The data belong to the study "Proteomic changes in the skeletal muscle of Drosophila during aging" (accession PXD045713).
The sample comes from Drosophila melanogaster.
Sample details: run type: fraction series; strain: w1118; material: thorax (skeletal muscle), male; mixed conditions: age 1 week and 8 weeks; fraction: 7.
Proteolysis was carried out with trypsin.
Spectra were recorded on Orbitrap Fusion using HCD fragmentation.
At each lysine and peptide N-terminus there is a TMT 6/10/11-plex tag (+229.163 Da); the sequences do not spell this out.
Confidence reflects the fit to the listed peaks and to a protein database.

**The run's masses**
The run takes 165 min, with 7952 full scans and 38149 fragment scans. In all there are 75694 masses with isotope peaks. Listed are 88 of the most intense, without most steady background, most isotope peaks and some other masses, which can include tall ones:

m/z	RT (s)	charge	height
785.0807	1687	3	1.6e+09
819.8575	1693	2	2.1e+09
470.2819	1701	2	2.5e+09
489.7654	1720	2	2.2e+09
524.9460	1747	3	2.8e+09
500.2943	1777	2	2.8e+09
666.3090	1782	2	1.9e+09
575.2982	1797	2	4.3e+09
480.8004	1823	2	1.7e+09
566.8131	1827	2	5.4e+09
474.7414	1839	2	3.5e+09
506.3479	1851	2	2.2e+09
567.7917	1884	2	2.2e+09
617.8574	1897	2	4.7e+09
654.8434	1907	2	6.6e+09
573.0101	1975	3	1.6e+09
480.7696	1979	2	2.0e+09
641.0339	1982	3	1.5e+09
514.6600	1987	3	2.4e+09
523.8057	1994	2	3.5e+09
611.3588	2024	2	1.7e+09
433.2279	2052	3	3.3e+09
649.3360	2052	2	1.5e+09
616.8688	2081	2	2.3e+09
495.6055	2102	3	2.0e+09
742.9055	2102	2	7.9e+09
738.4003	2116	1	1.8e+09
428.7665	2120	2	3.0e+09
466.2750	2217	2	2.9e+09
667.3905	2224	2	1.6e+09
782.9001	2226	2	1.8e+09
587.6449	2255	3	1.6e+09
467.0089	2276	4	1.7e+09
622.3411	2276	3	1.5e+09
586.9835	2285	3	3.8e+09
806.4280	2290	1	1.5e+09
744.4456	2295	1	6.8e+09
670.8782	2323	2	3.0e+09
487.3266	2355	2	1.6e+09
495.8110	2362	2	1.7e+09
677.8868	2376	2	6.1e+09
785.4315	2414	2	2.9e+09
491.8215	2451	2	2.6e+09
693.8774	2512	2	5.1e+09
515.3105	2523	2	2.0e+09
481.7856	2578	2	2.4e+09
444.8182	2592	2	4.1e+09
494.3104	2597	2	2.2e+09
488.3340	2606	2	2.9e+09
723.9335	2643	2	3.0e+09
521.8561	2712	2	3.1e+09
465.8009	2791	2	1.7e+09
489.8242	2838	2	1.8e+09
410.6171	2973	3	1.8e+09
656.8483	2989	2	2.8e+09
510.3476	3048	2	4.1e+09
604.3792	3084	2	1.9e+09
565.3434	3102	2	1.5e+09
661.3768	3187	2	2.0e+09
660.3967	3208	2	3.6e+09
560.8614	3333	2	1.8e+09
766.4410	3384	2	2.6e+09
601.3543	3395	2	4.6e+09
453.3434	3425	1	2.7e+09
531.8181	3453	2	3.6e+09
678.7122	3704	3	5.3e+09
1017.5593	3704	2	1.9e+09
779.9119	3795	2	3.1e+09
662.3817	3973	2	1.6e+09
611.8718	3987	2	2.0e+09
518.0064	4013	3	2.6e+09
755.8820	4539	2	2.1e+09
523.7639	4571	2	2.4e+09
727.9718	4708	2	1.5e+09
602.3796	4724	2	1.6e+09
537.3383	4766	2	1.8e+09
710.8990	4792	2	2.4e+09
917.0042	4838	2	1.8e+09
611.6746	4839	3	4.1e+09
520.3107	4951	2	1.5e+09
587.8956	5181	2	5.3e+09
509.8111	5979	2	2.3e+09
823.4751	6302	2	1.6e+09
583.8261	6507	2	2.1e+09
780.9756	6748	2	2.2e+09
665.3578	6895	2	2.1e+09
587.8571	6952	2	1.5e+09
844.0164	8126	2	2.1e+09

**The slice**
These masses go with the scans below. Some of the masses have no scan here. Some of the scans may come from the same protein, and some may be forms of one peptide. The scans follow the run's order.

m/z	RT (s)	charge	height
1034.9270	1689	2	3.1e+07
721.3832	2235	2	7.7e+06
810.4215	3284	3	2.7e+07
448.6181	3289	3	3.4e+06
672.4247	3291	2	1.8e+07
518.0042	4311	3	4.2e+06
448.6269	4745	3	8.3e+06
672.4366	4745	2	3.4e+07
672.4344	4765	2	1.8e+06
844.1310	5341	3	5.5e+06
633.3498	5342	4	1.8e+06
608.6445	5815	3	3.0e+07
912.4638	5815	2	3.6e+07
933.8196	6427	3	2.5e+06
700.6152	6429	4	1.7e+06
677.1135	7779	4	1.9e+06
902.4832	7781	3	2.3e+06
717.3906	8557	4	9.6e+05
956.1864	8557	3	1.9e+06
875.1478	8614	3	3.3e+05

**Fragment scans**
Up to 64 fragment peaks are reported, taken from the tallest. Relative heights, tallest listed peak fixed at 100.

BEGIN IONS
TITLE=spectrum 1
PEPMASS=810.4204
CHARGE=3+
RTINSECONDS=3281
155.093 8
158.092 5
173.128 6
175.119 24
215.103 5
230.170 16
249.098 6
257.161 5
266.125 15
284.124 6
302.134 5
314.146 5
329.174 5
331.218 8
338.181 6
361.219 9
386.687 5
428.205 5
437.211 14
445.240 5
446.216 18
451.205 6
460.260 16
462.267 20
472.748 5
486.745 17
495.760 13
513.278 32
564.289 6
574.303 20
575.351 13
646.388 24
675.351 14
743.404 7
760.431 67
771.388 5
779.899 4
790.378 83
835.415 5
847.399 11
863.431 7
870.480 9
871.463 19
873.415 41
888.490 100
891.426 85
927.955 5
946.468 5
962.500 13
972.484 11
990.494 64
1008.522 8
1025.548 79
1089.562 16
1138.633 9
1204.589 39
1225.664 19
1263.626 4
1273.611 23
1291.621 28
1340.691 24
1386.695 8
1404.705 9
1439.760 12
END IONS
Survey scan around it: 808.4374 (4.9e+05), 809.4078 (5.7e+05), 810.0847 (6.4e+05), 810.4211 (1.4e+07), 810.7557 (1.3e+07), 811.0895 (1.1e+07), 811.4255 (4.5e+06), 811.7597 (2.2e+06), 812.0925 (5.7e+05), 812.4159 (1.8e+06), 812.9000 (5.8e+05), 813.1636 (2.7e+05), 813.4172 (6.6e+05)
Explained peaks:
* 175.12 = y1 +R
* 361.22 = y3 +SV
* 462.27 = y4 +T
* 575.35 = y5 +I
* 646.39 = y6 +A
* 760.43 = y7 +N
* 888.49 = y8 +Q
* 1025.55 = y9 +H
* 513.28 = y9 2+
* 1138.63 = y10 +I
* 1225.66 = y11 +S
* 1340.69 = y12 +D
* 1439.76 = y13 +V
* 331.22 = b1 +T
* 460.26 = b2 +E
* 574.30 = b3 +N
* 675.35 = b4 +T
* 790.38 = b5 +D
* 891.43 = b6 +T
* 990.49 = b7 +V
* 1089.56 = b8 +V
* 1204.59 = b9 +D
* 1291.62 = b10 +S
* 1404.71 = b11 +I
* 771.39 = b12 2+ +H
* 835.42 = b13 2+ +Q
* 927.96 = b15 2+ +NA
* 158.09 = y1-NH3
* 257.16 = y2-NH3
* 445.24 = y4-NH3
* 743.40 = y7-NH3
* 870.48 = y8-H2O
* 871.46 = y8-NH3
* 1008.52 = y9-NH3
* 873.42 = b6-H2O
* 972.48 = b7-H2O
* 1273.61 = b10-H2O
* 1386.70 = b11-H2O
* 863.43 = a6
* 962.50 = a7
* 1263.63 = a10
* 215.10 = internal VD
* 266.13 = internal HQ
* 284.12 = internal VDS-H2O
* 302.13 = internal VDS
* 314.15 = internal QNA
* 338.18 = internal SIH
* 451.21 = internal HQNA
* 230.17 = intact tag
Sequence: TENTDTVVDSIHQNAITSVR - high
From: Actin-related protein 2/3 complex subunit (Arpc1, O97182)

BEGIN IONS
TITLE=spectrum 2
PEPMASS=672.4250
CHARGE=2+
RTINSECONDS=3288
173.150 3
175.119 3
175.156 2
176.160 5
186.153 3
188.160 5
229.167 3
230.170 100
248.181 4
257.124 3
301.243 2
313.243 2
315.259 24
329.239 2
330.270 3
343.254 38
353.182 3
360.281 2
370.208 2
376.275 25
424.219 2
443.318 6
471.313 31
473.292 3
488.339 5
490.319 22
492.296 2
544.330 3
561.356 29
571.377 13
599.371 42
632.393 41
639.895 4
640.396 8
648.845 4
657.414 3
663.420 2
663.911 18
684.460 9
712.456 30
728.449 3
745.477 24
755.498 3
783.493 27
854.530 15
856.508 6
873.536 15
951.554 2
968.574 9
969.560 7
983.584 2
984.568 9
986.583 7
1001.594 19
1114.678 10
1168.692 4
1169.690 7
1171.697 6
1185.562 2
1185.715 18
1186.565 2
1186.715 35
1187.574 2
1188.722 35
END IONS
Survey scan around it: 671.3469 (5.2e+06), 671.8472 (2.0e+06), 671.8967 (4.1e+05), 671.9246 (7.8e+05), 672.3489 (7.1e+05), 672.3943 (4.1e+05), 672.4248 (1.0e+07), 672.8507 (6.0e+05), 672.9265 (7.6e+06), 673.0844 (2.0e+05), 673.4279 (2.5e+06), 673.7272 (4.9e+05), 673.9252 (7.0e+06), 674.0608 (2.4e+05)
Explained peaks:
* 376.28 = y1 +K
* 490.32 = y2 +N
* 561.36 = y3 +A
* 632.39 = y4 +A
* 745.48 = y5 +L
* 873.54 = y6 +Q
* 1001.59 = y7 +Q
* 343.25 = b1 +L
* 471.31 = b2 +Q
* 599.37 = b3 +Q
* 712.46 = b4 +L
* 783.49 = b5 +A
* 854.53 = b6 +A
* 968.57 = b7 +N
* 473.29 = y2-NH3
* 544.33 = y3-NH3
* 728.45 = y5-NH3
* 856.51 = y6-NH3
* 984.57 = y7-NH3
* 951.55 = b7-NH3
* 315.26 = a1
* 443.32 = a2
* 571.38 = a3
* 684.46 = a4
* 755.50 = a5
* 663.42 = precursor-H2O 2+
* 663.91 = precursor-NH3 2+
* 257.12 = internal QQ
* 370.21 = internal QQL
* 230.17 = intact tag
Sequence: LQQLAANK - high
From: Amun, isoform A (Amun, Q9VYV4)

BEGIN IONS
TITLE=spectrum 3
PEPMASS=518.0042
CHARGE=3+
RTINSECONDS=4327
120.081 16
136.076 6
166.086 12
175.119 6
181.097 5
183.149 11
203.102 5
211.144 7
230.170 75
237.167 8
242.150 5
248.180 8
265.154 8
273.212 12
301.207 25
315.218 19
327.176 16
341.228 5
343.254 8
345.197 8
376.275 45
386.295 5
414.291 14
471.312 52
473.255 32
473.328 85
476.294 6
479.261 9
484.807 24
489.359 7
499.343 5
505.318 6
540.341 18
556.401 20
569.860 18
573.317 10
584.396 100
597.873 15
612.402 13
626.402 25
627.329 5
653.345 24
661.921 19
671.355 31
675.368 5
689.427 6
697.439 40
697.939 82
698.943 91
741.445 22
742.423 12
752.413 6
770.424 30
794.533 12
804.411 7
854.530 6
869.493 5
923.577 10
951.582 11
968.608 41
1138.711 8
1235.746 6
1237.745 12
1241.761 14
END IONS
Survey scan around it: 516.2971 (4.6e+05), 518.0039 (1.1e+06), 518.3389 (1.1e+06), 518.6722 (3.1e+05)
Explained peaks:
* 376.28 = y1 +K
* 473.33 = y2 +P
* 237.17 = y2 2+
* 315.22 = y3 2+ +R
* 968.61 = y6 +PIE
* 484.81 = y6 2+
* 1138.71 = y8 +GL
* 569.86 = y8 2+
* 626.40 = y9 2+ +L
* 301.21 = b1 +A
* 414.29 = b2 +L
* 471.31 = b3 +G
* 584.40 = b4 +L
* 794.53 = b6 +PI
* 923.58 = b7 +E
* 540.34 = b8 2+ +R
* 612.40 = y3-NH3
* 741.45 = y4-NH3
* 854.53 = y5-NH3
* 951.58 = y6-NH3
* 476.29 = y6-NH3 2+
* 273.21 = a1
* 386.30 = a2
* 556.40 = a4
* 183.15 = internal LP-CO
* 211.14 = internal LP
* 230.17 = intact tag
Sequence: ALGLPIERPK - high
From: Probable citrate synthase, mitochondrial (Cs1, Q9W401)

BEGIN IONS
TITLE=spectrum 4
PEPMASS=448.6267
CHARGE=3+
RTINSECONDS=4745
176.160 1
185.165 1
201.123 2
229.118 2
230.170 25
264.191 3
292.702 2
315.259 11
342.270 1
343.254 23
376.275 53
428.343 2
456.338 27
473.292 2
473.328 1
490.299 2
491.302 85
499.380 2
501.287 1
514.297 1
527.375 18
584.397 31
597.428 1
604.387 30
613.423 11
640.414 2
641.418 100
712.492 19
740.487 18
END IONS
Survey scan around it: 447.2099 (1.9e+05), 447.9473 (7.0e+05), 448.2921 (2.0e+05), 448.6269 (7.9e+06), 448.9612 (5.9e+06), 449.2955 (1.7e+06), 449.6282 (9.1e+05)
Explained peaks:
* 376.28 = y1 +K
* 491.30 = y2 +D
* 604.39 = y3 +I
* 343.25 = b1 +I
* 456.34 = b2 +L
* 527.38 = b3 +A
* 584.40 = b4 +G
* 641.42 = b5 +G
* 740.49 = b6 +V
* 473.29 = y2-H2O
* 315.26 = a1
* 428.34 = a2
* 499.38 = a3
* 613.42 = a5
* 712.49 = a6
* 201.12 = internal ID-CO
* 229.12 = internal ID
* 230.17 = intact tag
Sequence: ILAGGVIDK - high
From: RE31492p (vari, Q8SXI6)

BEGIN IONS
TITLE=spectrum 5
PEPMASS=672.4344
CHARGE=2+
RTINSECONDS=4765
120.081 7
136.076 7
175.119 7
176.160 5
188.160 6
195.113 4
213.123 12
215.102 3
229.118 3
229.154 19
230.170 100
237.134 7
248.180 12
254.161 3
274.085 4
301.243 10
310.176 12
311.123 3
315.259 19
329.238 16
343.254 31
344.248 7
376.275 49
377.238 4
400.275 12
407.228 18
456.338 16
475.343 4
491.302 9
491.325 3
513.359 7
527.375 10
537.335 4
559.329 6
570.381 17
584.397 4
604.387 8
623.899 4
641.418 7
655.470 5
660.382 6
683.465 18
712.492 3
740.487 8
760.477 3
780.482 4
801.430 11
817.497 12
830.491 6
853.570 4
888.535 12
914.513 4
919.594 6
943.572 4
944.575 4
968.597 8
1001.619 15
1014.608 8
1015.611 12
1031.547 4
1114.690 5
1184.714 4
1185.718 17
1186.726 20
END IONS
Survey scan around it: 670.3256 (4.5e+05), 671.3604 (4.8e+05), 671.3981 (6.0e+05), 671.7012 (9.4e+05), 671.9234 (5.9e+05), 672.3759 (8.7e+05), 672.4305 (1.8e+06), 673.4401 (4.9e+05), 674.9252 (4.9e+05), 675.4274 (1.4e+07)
Same neutral mass as scan 4, at another charge and at about the same time. Shared peaks include that scan's b2, b3, b4, b5, b6, y1, y2 and y3.
Explained peaks:
* 376.28 = y1 +K
* 491.30 = y2 +D
* 604.39 = y3 +I
* 760.48 = y5 +GV
* 817.50 = y6 +G
* 888.54 = y7 +A
* 1001.62 = y8 +L
* 343.25 = b1 +I
* 456.34 = b2 +L
* 527.38 = b3 +A
* 584.40 = b4 +G
* 641.42 = b5 +G
* 740.49 = b6 +V
* 853.57 = b7 +I
* 968.60 = b8 +D
* 315.26 = a1
* 712.49 = a6
* 230.17 = intact tag
Sequence: ILAGGVIDK - high
From: RE31492p (vari, Q8SXI6)

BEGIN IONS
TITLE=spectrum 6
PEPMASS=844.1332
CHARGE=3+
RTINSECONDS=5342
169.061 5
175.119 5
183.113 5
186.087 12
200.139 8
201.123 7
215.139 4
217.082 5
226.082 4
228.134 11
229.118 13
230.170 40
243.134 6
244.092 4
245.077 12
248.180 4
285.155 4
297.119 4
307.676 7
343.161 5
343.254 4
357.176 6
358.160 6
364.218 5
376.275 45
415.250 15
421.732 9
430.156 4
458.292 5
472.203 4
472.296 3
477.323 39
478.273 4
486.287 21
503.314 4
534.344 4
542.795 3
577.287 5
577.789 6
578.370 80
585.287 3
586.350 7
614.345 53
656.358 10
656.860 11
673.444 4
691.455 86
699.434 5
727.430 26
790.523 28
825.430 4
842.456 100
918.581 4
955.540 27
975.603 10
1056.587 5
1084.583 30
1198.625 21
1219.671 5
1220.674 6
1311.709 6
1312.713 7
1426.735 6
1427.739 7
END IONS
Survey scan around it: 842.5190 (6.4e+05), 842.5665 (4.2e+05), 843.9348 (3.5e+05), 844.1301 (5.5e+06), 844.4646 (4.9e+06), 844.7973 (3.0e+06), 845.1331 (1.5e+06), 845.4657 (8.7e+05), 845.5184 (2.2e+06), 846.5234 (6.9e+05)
Explained peaks:
* 376.28 = y1 +K
* 477.32 = y2 +T
* 578.37 = y3 +T
* 691.46 = y4 +I
* 790.52 = y5 +V
* 918.58 = y6 +Q
* 975.60 = y7 +G
* 1219.67 = y9 +DE
* 415.25 = b2 +GQ
* 486.29 = b3 +A
* 614.35 = b4 +Q
* 727.43 = b5 +L
* 842.46 = b6 +D
* 955.54 = b7 +L
* 1084.58 = b8 +E
* 1198.63 = b9 +N
* 1311.71 = b10 +L
* 1426.74 = b11 +D
* 673.44 = y4-H2O
* 825.43 = b6-NH3
* 458.29 = a3
* 586.35 = a4
* 699.43 = a5
* 1056.59 = a8
* 186.09 = internal GQ
* 200.14 = internal NL-CO
* 201.12 = internal LD-CO
* 215.14 = internal IT
* 217.08 = internal DE-CO
* 226.08 = internal EN-H2O
* 228.13 = internal NL
* 229.12 = internal LD
* 243.13 = internal LE
* 244.09 = internal EN
* 245.08 = internal DE
* 285.16 = internal GQV
* 343.16 = internal NLD
* 357.18 = internal QLD
* 358.16 = internal DLE
* 430.16 = internal DEGQ
* 472.20 = internal DLEN
* 230.17 = intact tag
* 1220.67 = y9 isotope
* 1312.71 = b10 isotope
* 1427.74 = b11 isotope
Sequence: GQAQLDLENLDEGQVITTK - high
From: GH23626p (Dmel\CG9519, Q9VY09)

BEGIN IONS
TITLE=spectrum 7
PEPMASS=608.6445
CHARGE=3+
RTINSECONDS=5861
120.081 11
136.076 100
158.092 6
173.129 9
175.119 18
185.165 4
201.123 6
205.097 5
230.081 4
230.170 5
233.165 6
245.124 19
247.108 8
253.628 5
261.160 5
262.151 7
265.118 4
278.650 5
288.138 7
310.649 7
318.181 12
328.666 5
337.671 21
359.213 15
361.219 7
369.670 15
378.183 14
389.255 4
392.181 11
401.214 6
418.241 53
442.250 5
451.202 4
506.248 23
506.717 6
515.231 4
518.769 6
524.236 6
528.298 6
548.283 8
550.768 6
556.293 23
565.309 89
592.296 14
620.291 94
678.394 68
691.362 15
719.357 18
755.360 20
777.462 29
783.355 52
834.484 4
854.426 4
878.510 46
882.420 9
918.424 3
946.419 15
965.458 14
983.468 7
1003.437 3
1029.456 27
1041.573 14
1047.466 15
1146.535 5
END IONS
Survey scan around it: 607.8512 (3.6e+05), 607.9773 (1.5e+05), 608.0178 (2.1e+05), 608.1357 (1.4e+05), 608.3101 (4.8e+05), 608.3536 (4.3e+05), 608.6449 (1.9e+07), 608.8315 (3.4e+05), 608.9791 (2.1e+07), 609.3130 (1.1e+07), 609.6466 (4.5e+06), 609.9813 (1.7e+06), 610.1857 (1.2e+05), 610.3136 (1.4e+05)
Explained peaks:
* 175.12 = y1 +R
* 262.15 = y2 +S
* 361.22 = y3 +V
* 418.24 = y4 +G
* 565.31 = y5 +F
* 678.39 = y6 +L
* 777.46 = y7 +V
* 878.51 = y8 +T
* 1041.57 = y9 +Y
* 359.21 = b1 +E
* 506.25 = b2 +M(ox)
* 620.29 = b3 +N
* 783.36 = b4 +Y
* 946.42 = b5 +Y
* 1047.47 = b6 +T
* 1146.54 = b7 +V
* 158.09 = y1-NH3
* 245.12 = y2-NH3
* 401.21 = y4-NH3
* 548.28 = y5-NH3
* 442.25 = b2-CH4SO
* 556.29 = b3-CH4SO
* 719.36 = b4-CH4SO
* 882.42 = b5-CH4SO
* 983.47 = b6-CH4SO
* 1029.46 = b6-H2O
* 592.30 = a3
* 755.36 = a4
* 918.42 = a5
* 173.13 = internal TV-CO
* 201.12 = internal TV
* 205.10 = internal FG
* 233.17 = internal LF-CO
* 247.11 = internal YT-H2O
* 261.16 = internal LF
* 265.12 = internal YT
* 318.18 = internal LFG
* 120.08 = imm. F
* 136.08 = imm. Y
* 230.17 = intact tag
Sequence: EM(ox)NYYTVLFGVSR - high
From: Probable citrate synthase, mitochondrial (Cs1, Q9W401)

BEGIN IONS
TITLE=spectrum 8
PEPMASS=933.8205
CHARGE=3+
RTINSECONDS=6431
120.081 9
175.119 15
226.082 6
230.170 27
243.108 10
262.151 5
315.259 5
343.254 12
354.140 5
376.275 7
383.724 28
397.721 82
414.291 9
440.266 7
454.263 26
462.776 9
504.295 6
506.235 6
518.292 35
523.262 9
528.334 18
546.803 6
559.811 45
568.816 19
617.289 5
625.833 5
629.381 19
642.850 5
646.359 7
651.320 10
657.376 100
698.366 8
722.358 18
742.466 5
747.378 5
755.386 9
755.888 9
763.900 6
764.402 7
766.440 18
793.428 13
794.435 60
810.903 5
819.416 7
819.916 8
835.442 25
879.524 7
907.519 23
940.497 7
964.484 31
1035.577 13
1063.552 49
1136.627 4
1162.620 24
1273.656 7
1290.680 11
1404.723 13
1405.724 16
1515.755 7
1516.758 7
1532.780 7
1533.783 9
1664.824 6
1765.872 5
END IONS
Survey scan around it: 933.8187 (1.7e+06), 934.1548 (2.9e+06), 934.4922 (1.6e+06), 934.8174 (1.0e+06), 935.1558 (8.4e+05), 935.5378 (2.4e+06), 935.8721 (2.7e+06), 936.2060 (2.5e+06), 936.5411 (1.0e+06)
Explained peaks:
* 175.12 = y1 +R
* 262.15 = y2 +S
* 523.26 = y4 +NF
* 651.32 = y5 +Q
* 722.36 = y6 +A
* 835.44 = y7 +L
* 964.48 = y8 +E
* 1063.55 = y9 +V
* 1162.62 = y10 +V
* 1290.68 = y11 +Q
* 1404.72 = y12 +N
* 1532.78 = y13 +Q
* 343.25 = b1 +L
* 414.29 = b2 +A
* 528.33 = b3 +N
* 657.38 = b4 +E
* 794.44 = b5 +H
* 397.72 = b5 2+
* 907.52 = b6 +L
* 454.26 = b6 2+
* 1035.58 = b7 +Q
* 518.29 = b7 2+
* 1136.63 = b8 +T
* 568.82 = b8 2+
* 698.37 = b10 2+ +MQ
* 755.39 = b11 2+ +N
* 819.42 = b12 2+ +Q
* 506.24 = y4-NH3
* 1273.66 = y11-NH3
* 1515.76 = y13-NH3
* 559.81 = b8-H2O 2+
* 810.90 = b12-NH3 2+
* 315.26 = a1
* 629.38 = a4
* 766.44 = a5
* 879.52 = a6
* 243.11 = internal QN
* 120.08 = imm. F
* 230.17 = intact tag
* 755.89 = b11 2+ isotope
* 819.92 = b12 2+ isotope
* 1405.72 = y12 isotope
* 1516.76 = y13-NH3 isotope
* 1533.78 = y13 isotope
Sequence: LANEHLQTMQNQVVELAQNFSR - high
From: E3 UFM1-protein ligase 1 homolog (Ufl1, Q9VI55)

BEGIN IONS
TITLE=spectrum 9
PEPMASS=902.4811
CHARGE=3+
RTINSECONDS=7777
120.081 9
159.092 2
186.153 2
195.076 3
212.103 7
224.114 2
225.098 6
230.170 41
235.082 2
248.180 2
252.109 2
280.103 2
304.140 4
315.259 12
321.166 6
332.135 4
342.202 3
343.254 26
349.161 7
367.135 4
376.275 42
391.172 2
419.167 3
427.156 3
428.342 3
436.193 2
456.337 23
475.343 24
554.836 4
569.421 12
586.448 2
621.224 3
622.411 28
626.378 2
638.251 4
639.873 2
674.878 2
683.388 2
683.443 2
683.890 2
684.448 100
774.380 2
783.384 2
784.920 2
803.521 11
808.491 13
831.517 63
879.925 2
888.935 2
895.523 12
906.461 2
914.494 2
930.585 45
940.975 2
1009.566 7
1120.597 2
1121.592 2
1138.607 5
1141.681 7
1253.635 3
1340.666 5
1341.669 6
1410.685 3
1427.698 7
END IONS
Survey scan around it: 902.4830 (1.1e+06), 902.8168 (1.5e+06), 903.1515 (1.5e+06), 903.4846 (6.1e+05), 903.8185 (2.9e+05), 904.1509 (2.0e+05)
Explained peaks:
* 376.28 = y1 +K
* 475.34 = y2 +V
* 622.41 = y3 +F
* 808.49 = y4 +W
* 895.52 = y5 +S
* 1009.57 = y6 +N
* 1138.61 = y7 +E
* 1253.64 = y8 +D
* 1340.67 = y9 +S
* 1427.70 = y10 +S
* 343.25 = b1 +I
* 456.34 = b2 +I
* 569.42 = b3 +L
* 684.45 = b4 +D
* 831.52 = b5 +F
* 930.59 = b6 +V
* 1141.68 = b8 +PN
* 639.87 = b9 2+ +H
* 683.39 = b10 2+ +S
* 1120.60 = y7-H2O
* 674.88 = b10-NH3 2+
* 315.26 = a1
* 428.34 = a2
* 803.52 = a5
* 212.10 = internal PN
* 224.11 = internal NH-CO
* 225.10 = internal HS
* 252.11 = internal NH
* 342.20 = internal ILD
* 349.16 = internal PNH
* 427.16 = internal HSSD
* 436.19 = internal PNHS
* 638.25 = internal PNHSSD
* 120.08 = imm. F
* 159.09 = imm. W
* 230.17 = intact tag
* 683.89 = b10 2+ isotope
* 1121.59 = y7-H2O isotope
* 1341.67 = y9 isotope
Sequence: IILDFVPNHSSDENSWFVK - high
From: alpha-glucosidase (Mal-A7, A1Z7F2)

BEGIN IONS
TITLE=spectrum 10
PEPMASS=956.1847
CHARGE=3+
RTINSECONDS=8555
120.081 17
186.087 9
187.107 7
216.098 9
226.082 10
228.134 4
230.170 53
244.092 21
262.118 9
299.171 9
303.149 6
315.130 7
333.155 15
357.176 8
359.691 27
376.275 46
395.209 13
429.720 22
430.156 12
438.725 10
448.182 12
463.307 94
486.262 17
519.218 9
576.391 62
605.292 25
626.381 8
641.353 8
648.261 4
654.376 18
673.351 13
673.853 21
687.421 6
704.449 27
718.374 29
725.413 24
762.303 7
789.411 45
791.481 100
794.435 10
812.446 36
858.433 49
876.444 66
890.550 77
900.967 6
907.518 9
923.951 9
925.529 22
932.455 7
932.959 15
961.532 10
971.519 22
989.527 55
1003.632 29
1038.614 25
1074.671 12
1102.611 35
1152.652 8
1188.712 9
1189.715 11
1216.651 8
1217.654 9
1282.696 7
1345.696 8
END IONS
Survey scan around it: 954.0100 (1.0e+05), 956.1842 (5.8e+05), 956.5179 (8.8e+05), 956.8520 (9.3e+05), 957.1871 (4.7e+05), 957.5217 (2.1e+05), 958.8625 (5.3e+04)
Explained peaks:
* 376.28 = y1 +K
* 463.31 = y2 +S
* 576.39 = y3 +L
* 704.45 = y4 +Q
* 791.48 = y5 +S
* 890.55 = y6 +V
* 1003.63 = y7 +I
* 1074.67 = y8 +A
* 1188.71 = y9 +N
* 605.29 = b4
* 718.37 = b5 +L
* 789.41 = b6 +A
* 876.44 = b7 +S
* 989.53 = b8 +I
* 1102.61 = b9 +I
* 1216.65 = b10 +N
* 1345.70 = b11 +E
* 687.42 = y4-NH3
* 654.38 = b5-CH4SO
* 725.41 = b6-CH4SO
* 812.45 = b7-CH4SO
* 858.43 = b7-H2O
* 925.53 = b8-CH4SO
* 971.52 = b8-H2O
* 1038.61 = b9-CH4SO
* 1152.65 = b10-CH4SO
* 961.53 = a8
* 186.09 = internal NA
* 187.11 = internal VS
* 216.10 = internal SQ
* 226.08 = internal NE-H2O
* 228.13 = internal NL
* 244.09 = internal NE
* 262.12 = internal FN
* 299.17 = internal NLA
* 315.13 = internal NEA
* 333.16 = internal FNA
* 357.18 = internal INE
* 430.16 = internal NEAD
* 448.18 = internal ADFN
* 120.08 = imm. F
* 230.17 = intact tag
* 1189.72 = y9 isotope
* 1217.65 = b10 isotope
Sequence: M(ox)GGNLASIINEADFNAIVSQLSK - high
From: Lectin type C (lectin-28C, Q9VLW1)

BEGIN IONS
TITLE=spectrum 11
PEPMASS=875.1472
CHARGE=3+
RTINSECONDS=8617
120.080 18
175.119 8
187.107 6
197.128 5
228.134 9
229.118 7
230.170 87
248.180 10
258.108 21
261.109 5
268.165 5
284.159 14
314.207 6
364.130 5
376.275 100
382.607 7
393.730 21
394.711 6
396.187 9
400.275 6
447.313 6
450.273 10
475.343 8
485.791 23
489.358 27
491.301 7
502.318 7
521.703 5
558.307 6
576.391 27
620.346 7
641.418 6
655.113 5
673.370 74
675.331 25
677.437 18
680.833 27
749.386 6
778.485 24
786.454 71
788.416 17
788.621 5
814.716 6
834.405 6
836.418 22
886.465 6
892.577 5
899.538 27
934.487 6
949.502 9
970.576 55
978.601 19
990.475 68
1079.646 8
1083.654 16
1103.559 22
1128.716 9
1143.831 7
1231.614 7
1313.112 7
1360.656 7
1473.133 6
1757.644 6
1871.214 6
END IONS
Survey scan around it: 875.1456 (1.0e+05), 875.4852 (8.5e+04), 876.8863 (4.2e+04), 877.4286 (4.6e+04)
Explained peaks:
* 376.28 = y1 +K
* 489.36 = y2 +L
* 576.39 = y3 +S
* 677.44 = y4 +T
* 778.49 = y5 +T
* 978.60 = y7 +SI
* 1079.65 = y8 +T
* 675.33 = b4
* 788.42 = b5 +L
* 990.48 = b7 +SD
* 1103.56 = b8 +L
* 1231.61 = b9 +Q
* 1360.66 = b10 +E
* 230.17 = intact tag
Sequence: MEGQLSDLQEALTSITTSLK - high
From: Lectin type C (lectin-28C, Q9VLW1)

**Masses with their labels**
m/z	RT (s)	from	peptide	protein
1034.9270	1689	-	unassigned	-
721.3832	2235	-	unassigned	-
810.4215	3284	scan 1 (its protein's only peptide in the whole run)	TENTDTVVDSIHQNAITSVR	Arpc1 (rests on one peptide)
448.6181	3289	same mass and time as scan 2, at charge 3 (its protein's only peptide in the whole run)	LQQLAANK	Amun (rests on one peptide)
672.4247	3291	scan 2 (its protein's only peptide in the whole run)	LQQLAANK	Amun (rests on one peptide)
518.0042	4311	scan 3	ALGLPIERPK	Cs1
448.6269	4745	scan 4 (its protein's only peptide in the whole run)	ILAGGVIDK	vari (rests on one peptide)
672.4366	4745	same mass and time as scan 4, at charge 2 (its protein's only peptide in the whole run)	ILAGGVIDK	vari (rests on one peptide)
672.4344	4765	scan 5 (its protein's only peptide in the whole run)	ILAGGVIDK	vari (rests on one peptide)
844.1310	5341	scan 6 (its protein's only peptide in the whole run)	GQAQLDLENLDEGQVITTK	GH23626p (Q9VY09) (rests on one peptide)
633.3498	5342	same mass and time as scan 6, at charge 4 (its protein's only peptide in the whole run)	GQAQLDLENLDEGQVITTK	GH23626p (Q9VY09) (rests on one peptide)
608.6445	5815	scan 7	EM(ox)NYYTVLFGVSR	Cs1
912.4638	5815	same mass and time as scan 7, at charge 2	EM(ox)NYYTVLFGVSR	Cs1
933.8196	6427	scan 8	LANEHLQTMQNQVVELAQNFSR	Ufl1
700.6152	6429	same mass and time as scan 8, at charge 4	LANEHLQTMQNQVVELAQNFSR	Ufl1
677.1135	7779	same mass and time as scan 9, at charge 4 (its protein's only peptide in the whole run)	IILDFVPNHSSDENSWFVK	Mal-A7 (rests on one peptide)
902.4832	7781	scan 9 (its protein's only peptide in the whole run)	IILDFVPNHSSDENSWFVK	Mal-A7 (rests on one peptide)
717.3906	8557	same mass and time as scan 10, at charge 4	M(ox)GGNLASIINEADFNAIVSQLSK	lectin-28C
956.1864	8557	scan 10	M(ox)GGNLASIINEADFNAIVSQLSK	lectin-28C
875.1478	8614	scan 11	MEGQLSDLQEALTSITTSLK	lectin-28C

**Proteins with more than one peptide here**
- Scans 3 and 7: 2 peptides of Probable citrate synthase, mitochondrial (Cs1, Q9W401). These scans cover residues 417-429 and 442-451 of its 464 residues.
- Scans 10 and 11: 2 peptides of Lectin type C (lectin-28C, Q9VLW1). These scans cover residues 112-131 and 171-193 of its 265 residues.